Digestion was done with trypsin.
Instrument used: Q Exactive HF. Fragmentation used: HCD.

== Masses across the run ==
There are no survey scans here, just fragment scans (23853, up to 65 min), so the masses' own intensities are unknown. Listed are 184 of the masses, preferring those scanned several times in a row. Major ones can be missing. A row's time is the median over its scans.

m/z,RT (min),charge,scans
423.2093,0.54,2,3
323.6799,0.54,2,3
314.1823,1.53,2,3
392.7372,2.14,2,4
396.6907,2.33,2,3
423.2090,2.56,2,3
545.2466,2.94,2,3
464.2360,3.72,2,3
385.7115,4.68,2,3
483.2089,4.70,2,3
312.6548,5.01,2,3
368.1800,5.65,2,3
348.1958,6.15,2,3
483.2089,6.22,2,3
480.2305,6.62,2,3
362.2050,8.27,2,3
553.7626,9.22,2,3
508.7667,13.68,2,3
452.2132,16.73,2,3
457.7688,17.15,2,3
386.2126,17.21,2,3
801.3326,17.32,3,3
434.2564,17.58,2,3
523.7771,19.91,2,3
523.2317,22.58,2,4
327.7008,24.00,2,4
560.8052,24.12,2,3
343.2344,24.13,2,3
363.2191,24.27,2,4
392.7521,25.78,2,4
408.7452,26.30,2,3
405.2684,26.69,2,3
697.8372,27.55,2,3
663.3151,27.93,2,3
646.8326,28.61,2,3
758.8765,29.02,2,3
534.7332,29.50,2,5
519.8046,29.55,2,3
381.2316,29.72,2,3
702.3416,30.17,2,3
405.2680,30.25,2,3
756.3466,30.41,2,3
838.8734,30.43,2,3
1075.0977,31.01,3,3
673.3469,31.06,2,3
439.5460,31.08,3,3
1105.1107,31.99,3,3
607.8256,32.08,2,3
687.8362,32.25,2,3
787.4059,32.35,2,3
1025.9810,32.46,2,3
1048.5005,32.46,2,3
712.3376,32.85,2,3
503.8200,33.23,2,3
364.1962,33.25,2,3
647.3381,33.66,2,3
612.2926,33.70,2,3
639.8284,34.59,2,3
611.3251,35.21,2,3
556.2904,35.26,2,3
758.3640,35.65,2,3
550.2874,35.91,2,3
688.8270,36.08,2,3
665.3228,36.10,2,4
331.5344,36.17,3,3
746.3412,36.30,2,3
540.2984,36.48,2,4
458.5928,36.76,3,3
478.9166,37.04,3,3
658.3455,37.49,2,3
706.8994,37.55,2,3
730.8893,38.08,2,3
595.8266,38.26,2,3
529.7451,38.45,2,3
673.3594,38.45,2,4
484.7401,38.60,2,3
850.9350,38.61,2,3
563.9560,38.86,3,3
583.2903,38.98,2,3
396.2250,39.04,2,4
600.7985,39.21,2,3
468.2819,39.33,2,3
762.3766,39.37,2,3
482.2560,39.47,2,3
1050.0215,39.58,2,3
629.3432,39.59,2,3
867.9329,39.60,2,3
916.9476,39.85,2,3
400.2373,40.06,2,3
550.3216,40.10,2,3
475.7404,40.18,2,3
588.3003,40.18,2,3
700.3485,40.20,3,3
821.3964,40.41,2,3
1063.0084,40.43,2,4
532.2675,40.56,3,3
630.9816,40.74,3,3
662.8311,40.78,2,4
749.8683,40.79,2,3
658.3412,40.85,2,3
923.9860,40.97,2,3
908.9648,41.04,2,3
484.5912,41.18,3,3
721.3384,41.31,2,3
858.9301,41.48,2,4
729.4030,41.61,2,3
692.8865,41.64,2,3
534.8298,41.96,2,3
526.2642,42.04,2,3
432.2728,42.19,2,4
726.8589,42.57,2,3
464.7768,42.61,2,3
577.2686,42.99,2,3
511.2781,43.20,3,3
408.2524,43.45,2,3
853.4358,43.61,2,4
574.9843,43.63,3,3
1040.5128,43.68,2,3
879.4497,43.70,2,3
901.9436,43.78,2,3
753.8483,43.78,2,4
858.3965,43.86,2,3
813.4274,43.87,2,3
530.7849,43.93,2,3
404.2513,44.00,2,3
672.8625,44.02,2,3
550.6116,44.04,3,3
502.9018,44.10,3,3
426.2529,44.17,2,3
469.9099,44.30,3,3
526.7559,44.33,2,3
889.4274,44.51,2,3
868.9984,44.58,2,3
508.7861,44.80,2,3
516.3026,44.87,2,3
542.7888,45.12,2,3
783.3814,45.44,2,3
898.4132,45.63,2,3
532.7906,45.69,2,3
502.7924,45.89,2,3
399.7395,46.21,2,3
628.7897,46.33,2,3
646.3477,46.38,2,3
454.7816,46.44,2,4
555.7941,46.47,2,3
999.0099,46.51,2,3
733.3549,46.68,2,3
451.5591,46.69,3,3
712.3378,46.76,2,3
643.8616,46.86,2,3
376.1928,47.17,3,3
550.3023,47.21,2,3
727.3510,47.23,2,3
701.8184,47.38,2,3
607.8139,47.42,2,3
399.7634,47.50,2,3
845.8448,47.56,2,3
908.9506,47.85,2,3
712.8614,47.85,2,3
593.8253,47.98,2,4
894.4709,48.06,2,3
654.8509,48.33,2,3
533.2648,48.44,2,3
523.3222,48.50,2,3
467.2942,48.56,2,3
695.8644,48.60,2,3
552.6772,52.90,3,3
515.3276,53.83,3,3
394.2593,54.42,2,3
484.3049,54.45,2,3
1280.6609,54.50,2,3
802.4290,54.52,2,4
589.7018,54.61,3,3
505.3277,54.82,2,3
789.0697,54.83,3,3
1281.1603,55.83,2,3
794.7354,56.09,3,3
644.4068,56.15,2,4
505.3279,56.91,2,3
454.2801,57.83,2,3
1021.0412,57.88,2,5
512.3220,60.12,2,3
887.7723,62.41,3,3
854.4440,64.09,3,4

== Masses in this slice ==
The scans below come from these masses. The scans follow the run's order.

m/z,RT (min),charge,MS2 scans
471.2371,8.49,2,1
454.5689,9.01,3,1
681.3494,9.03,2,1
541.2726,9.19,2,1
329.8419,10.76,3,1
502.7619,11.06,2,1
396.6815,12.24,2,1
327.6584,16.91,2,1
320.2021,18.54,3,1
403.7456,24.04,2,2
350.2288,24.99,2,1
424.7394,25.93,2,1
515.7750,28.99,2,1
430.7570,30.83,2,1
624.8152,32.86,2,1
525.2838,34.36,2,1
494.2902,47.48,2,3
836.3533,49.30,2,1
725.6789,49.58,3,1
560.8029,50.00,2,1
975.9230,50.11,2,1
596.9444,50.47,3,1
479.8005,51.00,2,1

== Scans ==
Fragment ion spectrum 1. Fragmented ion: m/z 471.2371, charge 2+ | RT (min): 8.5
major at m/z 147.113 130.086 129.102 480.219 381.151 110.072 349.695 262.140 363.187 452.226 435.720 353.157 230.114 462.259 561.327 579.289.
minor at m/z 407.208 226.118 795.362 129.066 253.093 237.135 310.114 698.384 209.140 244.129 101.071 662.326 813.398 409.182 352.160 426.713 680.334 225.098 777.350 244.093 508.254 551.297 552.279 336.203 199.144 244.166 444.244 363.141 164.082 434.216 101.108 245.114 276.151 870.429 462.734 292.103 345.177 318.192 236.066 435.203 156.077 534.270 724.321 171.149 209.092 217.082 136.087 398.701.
Sequences that fit:
1) AGDHVVTDK: high
Peak identities: 147.113 is y1, 262.140 is y2, 363.187 is y3, 462.259 is y4, 561.327 is y5, 698.384 is y6, 349.695 is y6^2+, 407.208 is y7^2+, 870.429 is y8, 435.720 is y8^2+, 129.066 is b2, 244.093 is b3, 381.151 is b4, 480.219 is b5, 579.289 is b6, 680.334 is b7, 795.362 is b8, 129.102 is y1-18, 130.086 is y1-17, 244.129 is y2-18, 245.114 is y2-17, 345.177 is y3-18, 444.244 is y4-18, 426.713 is y8-18^2+, 363.141 is b4-18, 662.326 is b7-18, 777.350 is b8-18, 101.071 is a2, 353.157 is a4, 452.226 is a5, 551.297 is a6, 171.149 is internal VV-28, 199.144 is internal VV, 209.140 is internal HV-28, 217.082 is internal TD, 225.098 is internal DH-28, 237.135 is internal HV, 253.093 is internal DH, 310.114 is internal GDH, 336.203 is internal HVV, 352.160 is internal DHV, 409.182 is internal GDHV, 101.108 is imm K, 110.072 is imm H

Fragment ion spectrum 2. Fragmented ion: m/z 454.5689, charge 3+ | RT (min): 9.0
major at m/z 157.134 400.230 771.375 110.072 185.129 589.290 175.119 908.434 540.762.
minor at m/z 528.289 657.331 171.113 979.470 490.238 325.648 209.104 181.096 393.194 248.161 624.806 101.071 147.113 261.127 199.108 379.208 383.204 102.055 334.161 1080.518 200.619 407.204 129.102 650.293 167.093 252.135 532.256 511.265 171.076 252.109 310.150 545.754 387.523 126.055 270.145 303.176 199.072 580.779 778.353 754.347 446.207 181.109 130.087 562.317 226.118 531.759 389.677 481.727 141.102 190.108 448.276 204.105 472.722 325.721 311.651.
Sequences that fit:
1) IAPTAHNEQPQR: high
Peak identities: 175.119 is y1, 303.176 is y2, 400.230 is y3, 200.619 is y3^2+, 528.289 is y4, 657.331 is y5, 771.375 is y6, 908.434 is y7, 979.470 is y8, 490.238 is y8^2+, 1080.518 is y9, 540.762 is y9^2+, 589.290 is y10^2+, 393.194 is y10^3+, 624.806 is y11^2+, 185.129 is b2, 383.204 is y3-17, 511.265 is y4-17, 754.347 is y6-17, 446.207 is y7-17^2+, 481.727 is y8-17^2+, 531.759 is y9-18^2+, 580.779 is y10-17^2+, 157.134 is a2, 171.113 is internal PT-28, 181.096 is internal PT-18, 181.109 is internal AH-28, 199.108 is internal PT, 209.104 is internal AH, 226.118 is internal QP, 252.109 is internal HN, 252.135 is internal APT-18, 270.145 is internal APT, 310.150 is internal TAH, 407.204 is internal PTAH, 650.293 is internal PTAHNE, 101.071 is imm Q, 102.055 is imm E, 110.072 is imm H

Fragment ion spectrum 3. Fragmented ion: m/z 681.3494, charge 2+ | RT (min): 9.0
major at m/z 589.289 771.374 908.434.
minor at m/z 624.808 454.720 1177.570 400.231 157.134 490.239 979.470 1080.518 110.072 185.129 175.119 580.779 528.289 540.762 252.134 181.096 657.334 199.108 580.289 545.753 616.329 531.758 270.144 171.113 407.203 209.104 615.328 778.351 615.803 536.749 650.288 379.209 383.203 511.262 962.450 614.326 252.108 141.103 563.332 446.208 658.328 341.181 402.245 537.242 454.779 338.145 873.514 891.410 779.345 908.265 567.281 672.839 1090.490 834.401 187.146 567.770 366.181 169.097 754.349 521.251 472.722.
Same neutral mass as scan 2, in a different charge state and at about the same time. Recurring here: that scan's y6, y7, y8, y8^2+, y9, y9^2+, y10^2+ and y11^2+.
Sequences that fit:
1) IAPTAHNEQPQR: high
Peak identities: 175.119 is y1, 400.231 is y3, 528.289 is y4, 657.334 is y5, 771.374 is y6, 908.434 is y7, 454.720 is y7^2+, 979.470 is y8, 490.239 is y8^2+, 1080.518 is y9, 540.762 is y9^2+, 1177.570 is y10, 589.289 is y10^2+, 624.808 is y11^2+, 185.129 is b2, 383.203 is y3-17, 511.262 is y4-17, 754.349 is y6-17, 891.410 is y7-17, 446.208 is y7-17^2+, 531.758 is y9-18^2+, 580.289 is y10-18^2+, 580.779 is y10-17^2+, 615.803 is y11-18^2+, 157.134 is a2, 672.839 is parent-17^2+, 141.103 is internal AP-28, 169.097 is internal AP, 171.113 is internal PT-28, 181.096 is internal PT-18, 199.108 is internal PT, 209.104 is internal AH, 252.108 is internal HN, 252.134 is internal APT-18, 270.144 is internal APT, 341.181 is internal APTA, 407.203 is internal PTAH, 521.251 is internal PTAHN, 650.288 is internal PTAHNE, 110.072 is imm H

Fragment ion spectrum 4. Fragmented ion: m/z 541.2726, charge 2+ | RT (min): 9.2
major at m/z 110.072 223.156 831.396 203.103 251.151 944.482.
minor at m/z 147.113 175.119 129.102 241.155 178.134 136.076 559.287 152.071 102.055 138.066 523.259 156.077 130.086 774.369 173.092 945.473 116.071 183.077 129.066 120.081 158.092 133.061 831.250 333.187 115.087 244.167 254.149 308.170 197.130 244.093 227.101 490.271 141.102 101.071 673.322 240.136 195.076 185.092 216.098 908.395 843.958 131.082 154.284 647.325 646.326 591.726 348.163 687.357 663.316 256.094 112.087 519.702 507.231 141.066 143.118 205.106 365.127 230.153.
Sequences that fit:
1) HIGTNPETGR: high
Peak identities: 175.119 is y1, 333.187 is y3, 559.287 is y5, 673.322 is y6, 774.369 is y7, 831.396 is y8, 944.482 is y9, 251.151 is b2, 308.170 is b3, 523.259 is b5, 158.092 is y1-17, 223.156 is a2, 216.098 is internal TN, 227.101 is internal PE, 102.055 is imm E, 110.072 is imm H, 112.087 is imm R-17

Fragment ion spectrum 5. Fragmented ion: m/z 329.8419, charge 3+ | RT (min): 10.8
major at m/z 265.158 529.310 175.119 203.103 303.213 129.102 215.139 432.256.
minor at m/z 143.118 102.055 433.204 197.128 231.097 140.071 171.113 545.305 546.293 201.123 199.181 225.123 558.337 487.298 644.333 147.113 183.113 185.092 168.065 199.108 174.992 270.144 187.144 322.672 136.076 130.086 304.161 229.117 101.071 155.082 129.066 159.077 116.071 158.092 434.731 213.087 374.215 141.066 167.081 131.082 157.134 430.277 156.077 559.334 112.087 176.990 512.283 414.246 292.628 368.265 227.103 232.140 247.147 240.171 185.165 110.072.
Sequences that fit:
1) TELDPEKR: high
Peak identities: 175.119 is y1, 303.213 is y2, 432.256 is y3, 529.310 is y4, 265.158 is y4^2+, 644.333 is y5, 322.672 is y5^2+, 231.097 is b2, 158.092 is y1-17, 414.246 is y3-18, 512.283 is y4-17, 434.731 is y7-18^2+, 213.087 is b2-18, 203.103 is a2, 199.108 is internal PE-28, 201.123 is internal LD-28, 227.103 is internal PE, 229.117 is internal LD, 102.055 is imm E, 112.087 is imm R-17

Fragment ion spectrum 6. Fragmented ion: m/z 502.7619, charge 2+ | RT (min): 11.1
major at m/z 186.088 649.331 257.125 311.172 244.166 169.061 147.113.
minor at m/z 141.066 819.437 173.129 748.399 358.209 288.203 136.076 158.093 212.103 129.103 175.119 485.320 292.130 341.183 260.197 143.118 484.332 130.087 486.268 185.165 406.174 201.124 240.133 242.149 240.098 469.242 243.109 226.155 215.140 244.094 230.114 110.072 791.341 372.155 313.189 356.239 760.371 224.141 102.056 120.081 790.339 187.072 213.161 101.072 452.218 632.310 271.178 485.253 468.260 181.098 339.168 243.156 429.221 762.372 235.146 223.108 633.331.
Sequences that fit:
1) ANAVYQNPK: high
Peak identities: 147.113 is y1, 244.166 is y2, 358.209 is y3, 486.268 is y4, 649.331 is y5, 748.399 is y6, 819.437 is y7, 186.088 is b2, 257.125 is b3, 129.103 is y1-18, 130.087 is y1-17, 226.155 is y2-18, 341.183 is y3-17, 468.260 is y4-18, 469.242 is y4-17, 632.310 is y5-17, 169.061 is b2-17, 240.098 is b3-17, 339.168 is b4-17, 158.093 is a2, 212.103 is internal NP, 243.109 is internal QN, 292.130 is internal YQ, 406.174 is internal YQN, 101.072 is imm Q, 136.076 is imm Y

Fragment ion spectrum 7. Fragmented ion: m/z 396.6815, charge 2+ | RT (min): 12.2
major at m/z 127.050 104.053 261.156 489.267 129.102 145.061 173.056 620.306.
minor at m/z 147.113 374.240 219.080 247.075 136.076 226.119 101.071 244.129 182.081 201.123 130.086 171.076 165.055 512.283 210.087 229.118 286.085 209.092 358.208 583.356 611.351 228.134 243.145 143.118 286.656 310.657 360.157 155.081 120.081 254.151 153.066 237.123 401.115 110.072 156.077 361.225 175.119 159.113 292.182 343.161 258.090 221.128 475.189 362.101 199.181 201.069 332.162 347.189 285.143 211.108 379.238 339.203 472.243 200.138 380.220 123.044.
Sequences that fit:
1) GDMDINK: high
Peak identities: 147.113 is y1, 261.156 is y2, 374.240 is y3, 489.267 is y4, 620.306 is y5, 310.657 is y5^2+, 173.056 is b2, 129.102 is y1-18, 130.086 is y1-17, 243.145 is y2-18, 244.129 is y2-17, 472.243 is y4-17, 286.085 is b3-18, 401.115 is b4-18, 145.061 is a2, 200.138 is internal IN-28, 201.123 is internal DI-28, 219.080 is internal DM-28, 228.134 is internal IN, 229.118 is internal DI, 247.075 is internal DM, 343.161 is internal DIN, 360.157 is internal MDI, 362.101 is internal DMD, 475.189 is internal DMDI, 104.053 is imm M

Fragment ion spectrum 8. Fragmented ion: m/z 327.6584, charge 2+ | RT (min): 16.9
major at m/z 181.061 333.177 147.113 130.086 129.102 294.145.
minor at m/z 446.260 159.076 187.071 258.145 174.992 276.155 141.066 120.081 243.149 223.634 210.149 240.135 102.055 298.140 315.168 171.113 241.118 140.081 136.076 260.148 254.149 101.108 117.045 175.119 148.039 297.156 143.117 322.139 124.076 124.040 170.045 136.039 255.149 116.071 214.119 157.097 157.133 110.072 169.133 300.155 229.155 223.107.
Sequences that fit:
1) GTYGAVS: medium
Peak identities: 276.155 is y3, 333.177 is y4, 159.076 is b2, 322.139 is b3, 258.145 is y3-18, 315.168 is y4-18, 141.066 is b2-18, 294.145 is a3, 136.076 is imm Y

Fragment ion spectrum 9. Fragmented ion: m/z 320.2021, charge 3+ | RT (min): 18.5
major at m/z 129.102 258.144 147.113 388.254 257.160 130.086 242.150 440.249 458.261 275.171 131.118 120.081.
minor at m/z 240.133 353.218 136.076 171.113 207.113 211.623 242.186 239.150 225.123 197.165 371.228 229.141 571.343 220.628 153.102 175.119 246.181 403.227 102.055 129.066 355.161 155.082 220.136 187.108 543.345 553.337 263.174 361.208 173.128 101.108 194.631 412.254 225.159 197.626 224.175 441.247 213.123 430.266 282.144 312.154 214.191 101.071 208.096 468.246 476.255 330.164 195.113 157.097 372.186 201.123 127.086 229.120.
Sequences that fit:
1) KLESIIQK: high
Peak identities: 147.113 is y1, 275.171 is y2, 388.254 is y3, 194.631 is y3^2+, 242.186 is b2, 371.228 is b3, 458.261 is b4, 571.343 is b5, 129.102 is y1-18, 130.086 is y1-17, 257.160 is y2-18, 258.144 is y2-17, 224.175 is b2-18, 225.159 is b2-17, 353.218 is b3-18, 440.249 is b4-18, 220.628 is b4-18^2+, 553.337 is b5-18, 101.108 is a1, 214.191 is a2, 430.266 is a4, 543.345 is a5, 173.128 is internal SI-28, 201.123 is internal SI, 242.150 is internal IQ, 312.154 is internal LES-18, 330.164 is internal LES, 101.071 is imm Q, 102.055 is imm E

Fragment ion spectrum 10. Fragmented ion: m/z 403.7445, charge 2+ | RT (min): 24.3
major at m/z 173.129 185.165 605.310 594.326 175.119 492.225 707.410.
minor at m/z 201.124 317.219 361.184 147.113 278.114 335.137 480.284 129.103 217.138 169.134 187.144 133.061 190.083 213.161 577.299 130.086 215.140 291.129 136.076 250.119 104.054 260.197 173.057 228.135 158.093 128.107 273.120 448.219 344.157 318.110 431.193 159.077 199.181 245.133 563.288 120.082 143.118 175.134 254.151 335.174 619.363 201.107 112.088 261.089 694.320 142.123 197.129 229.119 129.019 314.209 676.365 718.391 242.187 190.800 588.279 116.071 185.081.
Sequences that fit:
1) VLNYGLK: fairly high
Peak identities: 147.113 is y1, 260.197 is y2, 317.219 is y3, 480.284 is y4, 594.326 is y5, 707.410 is y6, 213.161 is b2, 129.103 is y1-18, 130.086 is y1-17, 242.187 is y2-18, 577.299 is y5-17, 185.165 is a2, 335.137 is internal NYG, 448.219 is internal LNYG, 136.076 is imm Y

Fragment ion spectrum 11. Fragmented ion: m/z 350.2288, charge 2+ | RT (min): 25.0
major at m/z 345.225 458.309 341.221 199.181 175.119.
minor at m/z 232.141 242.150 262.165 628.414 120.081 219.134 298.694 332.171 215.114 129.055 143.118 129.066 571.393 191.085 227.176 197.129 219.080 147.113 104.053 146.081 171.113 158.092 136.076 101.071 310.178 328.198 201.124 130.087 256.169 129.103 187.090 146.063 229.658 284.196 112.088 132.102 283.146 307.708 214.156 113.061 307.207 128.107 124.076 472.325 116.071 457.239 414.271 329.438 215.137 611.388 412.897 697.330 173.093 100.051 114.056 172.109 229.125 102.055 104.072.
Sequences that fit:
1) AGLIIGR: high
Peak identities: 175.119 is y1, 232.141 is y2, 345.225 is y3, 458.309 is y4, 229.658 is y4^2+, 571.393 is y5, 628.414 is y6, 129.066 is b2, 242.150 is b3, 158.092 is y1-17, 215.114 is y2-17, 328.198 is y3-17, 611.388 is y6-17, 101.071 is a2, 214.156 is a3, 341.221 is parent-18^2+, 143.118 is internal GL-28, 171.113 is internal GL, 199.181 is internal LI-28, 227.176 is internal LI, 284.196 is internal GLI, 112.088 is imm R-17

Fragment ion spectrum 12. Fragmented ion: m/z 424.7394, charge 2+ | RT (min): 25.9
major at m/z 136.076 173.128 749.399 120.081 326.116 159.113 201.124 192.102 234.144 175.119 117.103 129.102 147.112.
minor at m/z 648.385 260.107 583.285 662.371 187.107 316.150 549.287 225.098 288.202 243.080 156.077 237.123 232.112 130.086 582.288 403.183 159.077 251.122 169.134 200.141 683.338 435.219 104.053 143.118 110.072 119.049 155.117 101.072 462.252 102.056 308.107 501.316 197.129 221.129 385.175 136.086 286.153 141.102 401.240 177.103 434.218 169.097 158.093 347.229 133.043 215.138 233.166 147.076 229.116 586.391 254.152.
Sequences that fit:
1) VSLSDISK: high
Peak identities: 147.112 is y1, 234.144 is y2, 347.229 is y3, 462.252 is y4, 549.287 is y5, 662.371 is y6, 749.399 is y7, 187.107 is b2, 129.102 is y1-18, 130.086 is y1-17, 169.097 is b2-18, 159.113 is a2, 316.150 is internal LSD, 403.183 is internal SLSD

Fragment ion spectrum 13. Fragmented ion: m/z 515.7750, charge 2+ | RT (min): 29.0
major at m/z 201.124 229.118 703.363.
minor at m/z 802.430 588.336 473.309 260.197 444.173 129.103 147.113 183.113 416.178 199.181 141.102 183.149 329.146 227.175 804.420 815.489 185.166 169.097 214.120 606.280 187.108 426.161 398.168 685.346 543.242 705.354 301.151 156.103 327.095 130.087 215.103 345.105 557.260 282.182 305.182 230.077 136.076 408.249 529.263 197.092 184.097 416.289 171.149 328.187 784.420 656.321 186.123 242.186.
Sequences that fit:
1) DLVDN(+0.98)GGVIK: high
Peak identities: 147.113 is y1, 260.197 is y2, 416.289 is y4, 473.309 is y5, 588.336 is y6, 703.363 is y7, 802.430 is y8, 229.118 is b2, 328.187 is b3, 129.103 is y1-18, 130.087 is y1-17, 242.186 is y2-18, 685.346 is y7-18, 784.420 is y8-18, 201.124 is a2, 187.108 is internal VD-28, 214.120 is internal GGV, 215.103 is internal VD, 230.077 is internal N(+0.98)GG, 329.146 is internal N(+0.98)GGV, 345.105 is internal DN(+0.98)GG

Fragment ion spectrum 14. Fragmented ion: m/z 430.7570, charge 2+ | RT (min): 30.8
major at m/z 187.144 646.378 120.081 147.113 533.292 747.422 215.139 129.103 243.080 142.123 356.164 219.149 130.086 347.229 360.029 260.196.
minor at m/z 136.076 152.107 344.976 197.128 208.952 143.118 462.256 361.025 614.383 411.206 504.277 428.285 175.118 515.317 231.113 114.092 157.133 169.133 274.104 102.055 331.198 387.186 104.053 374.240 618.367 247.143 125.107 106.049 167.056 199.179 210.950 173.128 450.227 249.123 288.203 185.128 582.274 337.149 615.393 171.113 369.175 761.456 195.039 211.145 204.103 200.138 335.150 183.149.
Sequences that fit:
1) LTIADSLK: high
Peak identities: 147.113 is y1, 260.196 is y2, 347.229 is y3, 462.256 is y4, 533.292 is y5, 646.378 is y6, 747.422 is y7, 215.139 is b2, 129.103 is y1-18, 130.086 is y1-17, 197.128 is b2-18, 187.144 is a2, 274.104 is internal ADS, 387.186 is internal IADS

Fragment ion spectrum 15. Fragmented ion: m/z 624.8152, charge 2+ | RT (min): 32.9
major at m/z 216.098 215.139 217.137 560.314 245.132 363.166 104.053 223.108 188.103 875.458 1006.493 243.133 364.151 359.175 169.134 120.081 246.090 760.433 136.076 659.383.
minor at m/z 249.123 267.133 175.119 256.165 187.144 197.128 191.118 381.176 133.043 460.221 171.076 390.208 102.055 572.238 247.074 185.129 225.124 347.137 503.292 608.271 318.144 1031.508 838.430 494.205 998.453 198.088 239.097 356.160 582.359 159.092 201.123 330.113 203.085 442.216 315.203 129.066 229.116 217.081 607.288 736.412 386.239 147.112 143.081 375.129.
Sequences that fit:
1) ELMDTVGLSQR: high
Peak identities: 175.119 is y1, 390.208 is y3, 503.292 is y4, 560.314 is y5, 659.383 is y6, 760.433 is y7, 875.458 is y8, 1006.493 is y9, 243.133 is b2, 225.124 is b2-18, 356.160 is b3-18, 572.238 is b5-18, 102.055 is a1, 215.139 is a2, 104.053 is imm M

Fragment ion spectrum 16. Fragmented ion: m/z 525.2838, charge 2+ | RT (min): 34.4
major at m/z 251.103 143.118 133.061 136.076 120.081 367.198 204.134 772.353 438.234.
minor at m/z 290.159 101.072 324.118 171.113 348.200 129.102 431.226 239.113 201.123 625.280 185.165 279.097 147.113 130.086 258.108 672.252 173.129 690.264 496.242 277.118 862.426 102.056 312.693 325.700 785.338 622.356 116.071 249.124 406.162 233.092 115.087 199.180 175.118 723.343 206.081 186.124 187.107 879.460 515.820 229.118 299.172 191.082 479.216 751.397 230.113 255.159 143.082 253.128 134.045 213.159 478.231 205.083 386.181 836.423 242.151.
Sequences that fit:
1) GIQEAIAYGK: high
Peak identities: 147.113 is y1, 204.134 is y2, 367.198 is y3, 438.234 is y4, 622.356 is y6, 751.397 is y7, 879.460 is y8, 171.113 is b2, 299.172 is b3, 129.102 is y1-18, 130.086 is y1-17, 186.124 is y2-18, 187.107 is y2-17, 862.426 is y8-17, 431.226 is y8-18^2+, 143.118 is a2, 101.072 is imm Q, 102.056 is imm E, 136.076 is imm Y

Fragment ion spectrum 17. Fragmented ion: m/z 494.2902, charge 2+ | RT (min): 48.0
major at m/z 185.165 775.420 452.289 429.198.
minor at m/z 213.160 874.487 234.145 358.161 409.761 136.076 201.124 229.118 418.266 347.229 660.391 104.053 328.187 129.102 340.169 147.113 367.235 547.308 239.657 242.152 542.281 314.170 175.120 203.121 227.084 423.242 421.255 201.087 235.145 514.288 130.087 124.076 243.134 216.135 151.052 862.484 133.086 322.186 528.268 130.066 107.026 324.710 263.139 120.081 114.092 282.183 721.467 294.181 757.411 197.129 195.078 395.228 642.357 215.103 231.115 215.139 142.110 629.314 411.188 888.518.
Sequences that fit:
1) IVDLEALSK: high
Peak identities: 147.113 is y1, 234.145 is y2, 347.229 is y3, 418.266 is y4, 547.308 is y5, 660.391 is y6, 775.420 is y7, 874.487 is y8, 213.160 is b2, 328.187 is b3, 129.102 is y1-18, 130.087 is y1-17, 216.135 is y2-18, 201.124 is y4-17^2+, 322.186 is y6-17^2+, 757.411 is y7-18, 185.165 is a2, 201.087 is internal EA, 215.103 is internal VD, 215.139 is internal LE-28, 229.118 is internal DL, 243.134 is internal LE, 314.170 is internal LEA, 358.161 is internal DLE, 429.198 is internal DLEA

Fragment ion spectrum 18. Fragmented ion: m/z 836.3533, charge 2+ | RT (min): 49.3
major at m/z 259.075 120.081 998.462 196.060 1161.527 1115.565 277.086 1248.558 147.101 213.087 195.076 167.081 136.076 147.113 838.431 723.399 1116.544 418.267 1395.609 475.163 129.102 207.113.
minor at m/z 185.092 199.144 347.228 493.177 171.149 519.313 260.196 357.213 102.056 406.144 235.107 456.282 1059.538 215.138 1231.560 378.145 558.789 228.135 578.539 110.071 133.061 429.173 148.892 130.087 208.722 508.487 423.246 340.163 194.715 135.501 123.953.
Sequences that fit:
1) EM(+15.99)FSYC(+57.02)DGFTASLK: high
Peak identities: 147.113 is y1, 260.196 is y2, 347.228 is y3, 418.267 is y4, 519.313 is y5, 723.399 is y7, 838.431 is y8, 998.462 is y9, 1161.527 is y10, 1248.558 is y11, 1395.609 is y12, 277.086 is b2, 129.102 is y1-18, 130.087 is y1-17, 213.087 is b2-64, 259.075 is b2-18, 406.144 is b3-18, 493.177 is b4-18, 102.056 is a1, 207.113 is internal FS-28, 235.107 is internal FS, 120.081 is imm F, 136.076 is imm Y

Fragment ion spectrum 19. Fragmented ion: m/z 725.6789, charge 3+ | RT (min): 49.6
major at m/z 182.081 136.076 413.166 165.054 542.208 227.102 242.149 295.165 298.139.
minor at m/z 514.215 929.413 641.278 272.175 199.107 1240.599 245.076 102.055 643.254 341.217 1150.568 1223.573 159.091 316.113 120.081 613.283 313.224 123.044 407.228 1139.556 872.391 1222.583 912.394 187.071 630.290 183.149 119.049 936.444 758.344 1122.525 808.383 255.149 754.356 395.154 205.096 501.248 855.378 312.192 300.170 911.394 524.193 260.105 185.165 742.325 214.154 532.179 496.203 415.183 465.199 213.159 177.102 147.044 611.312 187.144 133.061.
Sequences that fit:
1) AGIVC(+57.02)EGANGPITPEADEVLY: high
Peak identities: 182.081 is y1, 295.165 is y2, 242.149 is b3, 341.217 is b4, 501.248 is b5, 630.290 is b6, 758.344 is b8, 872.391 is b9, 929.413 is b10, 1139.556 is b12, 1240.599 is b13, 911.394 is b10-18, 912.394 is b10-17, 1122.525 is b12-17, 1222.583 is b13-18, 1223.573 is b13-17, 214.154 is a3, 313.224 is a4, 298.139 is internal PEA, 312.192 is internal PIT, 316.113 is internal EAD, 413.166 is internal PEAD, 415.183 is internal ADEV, 542.208 is internal PEADE, 641.278 is internal PEADEV, 102.055 is imm E, 136.076 is imm Y

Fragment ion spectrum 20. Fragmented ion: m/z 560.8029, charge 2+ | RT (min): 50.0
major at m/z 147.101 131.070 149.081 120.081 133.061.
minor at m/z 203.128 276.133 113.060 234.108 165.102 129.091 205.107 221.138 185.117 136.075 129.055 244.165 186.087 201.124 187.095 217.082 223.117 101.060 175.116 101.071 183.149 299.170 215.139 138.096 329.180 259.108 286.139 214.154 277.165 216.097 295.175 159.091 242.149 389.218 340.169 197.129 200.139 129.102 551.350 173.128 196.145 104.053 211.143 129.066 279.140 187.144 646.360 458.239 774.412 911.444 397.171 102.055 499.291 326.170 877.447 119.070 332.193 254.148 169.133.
Sequences that fit:
1) FQLSLGQLTN: high
Peak identities: 133.061 is y1, 234.108 is y2, 276.133 is b2, 389.218 is b3, 646.360 is b6, 774.412 is b7, 216.097 is y2-18, 217.082 is y2-17, 329.180 is y3-18, 259.108 is b2-17, 458.239 is b4-18, 299.170 is internal LGQ, 101.071 is imm Q, 120.081 is imm F

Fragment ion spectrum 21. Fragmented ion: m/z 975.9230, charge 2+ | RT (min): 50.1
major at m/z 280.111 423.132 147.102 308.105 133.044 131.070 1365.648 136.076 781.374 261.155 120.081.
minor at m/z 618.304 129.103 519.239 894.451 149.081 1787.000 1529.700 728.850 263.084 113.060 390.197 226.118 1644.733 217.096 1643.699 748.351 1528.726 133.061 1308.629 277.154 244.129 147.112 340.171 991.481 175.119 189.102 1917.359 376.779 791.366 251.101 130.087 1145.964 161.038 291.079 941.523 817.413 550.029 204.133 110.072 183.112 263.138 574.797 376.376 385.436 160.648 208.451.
Sequences that fit:
1) C(+57.02)FDYGADEVLYVEENK: high
Peak identities: 147.112 is y1, 261.155 is y2, 390.197 is y3, 519.239 is y4, 618.304 is y5, 781.374 is y6, 894.451 is y7, 1308.629 is y11, 1365.648 is y12, 308.105 is b2, 423.132 is b3, 129.103 is y1-18, 130.087 is y1-17, 244.129 is y2-17, 133.044 is a1, 280.111 is a2, 263.138 is internal YV, 277.154 is internal LY, 120.081 is imm F, 136.076 is imm Y

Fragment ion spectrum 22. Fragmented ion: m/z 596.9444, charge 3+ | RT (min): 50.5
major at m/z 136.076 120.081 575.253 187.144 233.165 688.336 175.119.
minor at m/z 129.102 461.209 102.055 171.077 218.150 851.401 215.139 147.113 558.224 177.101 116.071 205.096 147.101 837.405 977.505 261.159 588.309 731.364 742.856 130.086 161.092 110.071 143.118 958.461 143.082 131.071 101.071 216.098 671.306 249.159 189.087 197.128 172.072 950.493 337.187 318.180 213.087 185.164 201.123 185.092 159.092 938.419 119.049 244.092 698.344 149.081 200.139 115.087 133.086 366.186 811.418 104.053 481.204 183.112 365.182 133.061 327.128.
Sequences that fit:
1) FIGFETNEYLNGNDR: high
Peak identities: 175.119 is y1, 461.209 is y4, 575.253 is y5, 688.336 is y6, 851.401 is y7, 261.159 is b2, 318.180 is b3, 938.419 is b8, 558.224 is y5-17, 671.306 is y6-17, 233.165 is a2, 172.072 is internal NG, 177.101 is internal GF-28, 205.096 is internal GF, 216.098 is internal TN, 244.092 is internal NE, 102.055 is imm E, 120.081 is imm F, 136.076 is imm Y

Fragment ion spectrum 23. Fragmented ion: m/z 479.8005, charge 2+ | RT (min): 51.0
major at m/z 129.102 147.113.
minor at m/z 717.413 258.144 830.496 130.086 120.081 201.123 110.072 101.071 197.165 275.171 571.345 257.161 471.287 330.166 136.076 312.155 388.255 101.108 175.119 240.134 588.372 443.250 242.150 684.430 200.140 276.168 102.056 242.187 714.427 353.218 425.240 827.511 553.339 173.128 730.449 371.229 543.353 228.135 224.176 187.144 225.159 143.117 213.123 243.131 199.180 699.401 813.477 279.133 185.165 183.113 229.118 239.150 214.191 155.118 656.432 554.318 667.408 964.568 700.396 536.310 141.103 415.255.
Same neutral mass as scan 9, in a different charge state, but 32 min later. The peaks in common include scan 9's b2, b3, b5, y1, y2 and y3.
Sequences that fit:
1) KLESIIQK: high
Peak identities: 147.113 is y1, 275.171 is y2, 388.255 is y3, 588.372 is y5, 717.413 is y6, 830.496 is y7, 242.187 is b2, 371.229 is b3, 571.345 is b5, 684.430 is b6, 129.102 is y1-18, 130.086 is y1-17, 257.161 is y2-18, 258.144 is y2-17, 699.401 is y6-18, 813.477 is y7-17, 224.176 is b2-18, 225.159 is b2-17, 353.218 is b3-18, 553.339 is b5-18, 554.318 is b5-17, 667.408 is b6-17, 101.108 is a1, 214.191 is a2, 543.353 is a5, 656.432 is a6, 471.287 is parent-17^2+, 173.128 is internal SI-28, 183.113 is internal SI-18, 201.123 is internal SI, 242.150 is internal IQ, 312.155 is internal LES-18, 330.166 is internal LES, 443.250 is internal LESI, 101.071 is imm Q, 102.056 is imm E

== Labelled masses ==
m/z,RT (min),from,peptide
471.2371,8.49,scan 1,AGDHVVTDK
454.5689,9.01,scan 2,IAPTAHNEQPQR
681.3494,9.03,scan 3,IAPTAHNEQPQR
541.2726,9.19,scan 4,HIGTNPETGR
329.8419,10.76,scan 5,TELDPEKR
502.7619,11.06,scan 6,ANAVYQNPK
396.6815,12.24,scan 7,GDMDINK
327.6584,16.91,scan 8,GTYGAVS (uncertain)
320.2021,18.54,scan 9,KLESIIQK
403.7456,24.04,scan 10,VLNYGLK
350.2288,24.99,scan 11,AGLIIGR
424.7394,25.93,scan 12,VSLSDISK
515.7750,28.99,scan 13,DLVDN(+0.98)GGVIK
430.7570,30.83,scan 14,LTIADSLK
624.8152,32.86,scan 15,ELMDTVGLSQR
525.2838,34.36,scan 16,GIQEAIAYGK
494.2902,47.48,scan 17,IVDLEALSK
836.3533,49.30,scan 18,EM(+15.99)FSYC(+57.02)DGFTASLK
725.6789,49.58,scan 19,AGIVC(+57.02)EGANGPITPEADEVLY
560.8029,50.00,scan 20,FQLSLGQLTN
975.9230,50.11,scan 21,C(+57.02)FDYGADEVLYVEENK
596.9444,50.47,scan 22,FIGFETNEYLNGNDR
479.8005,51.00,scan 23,KLESIIQK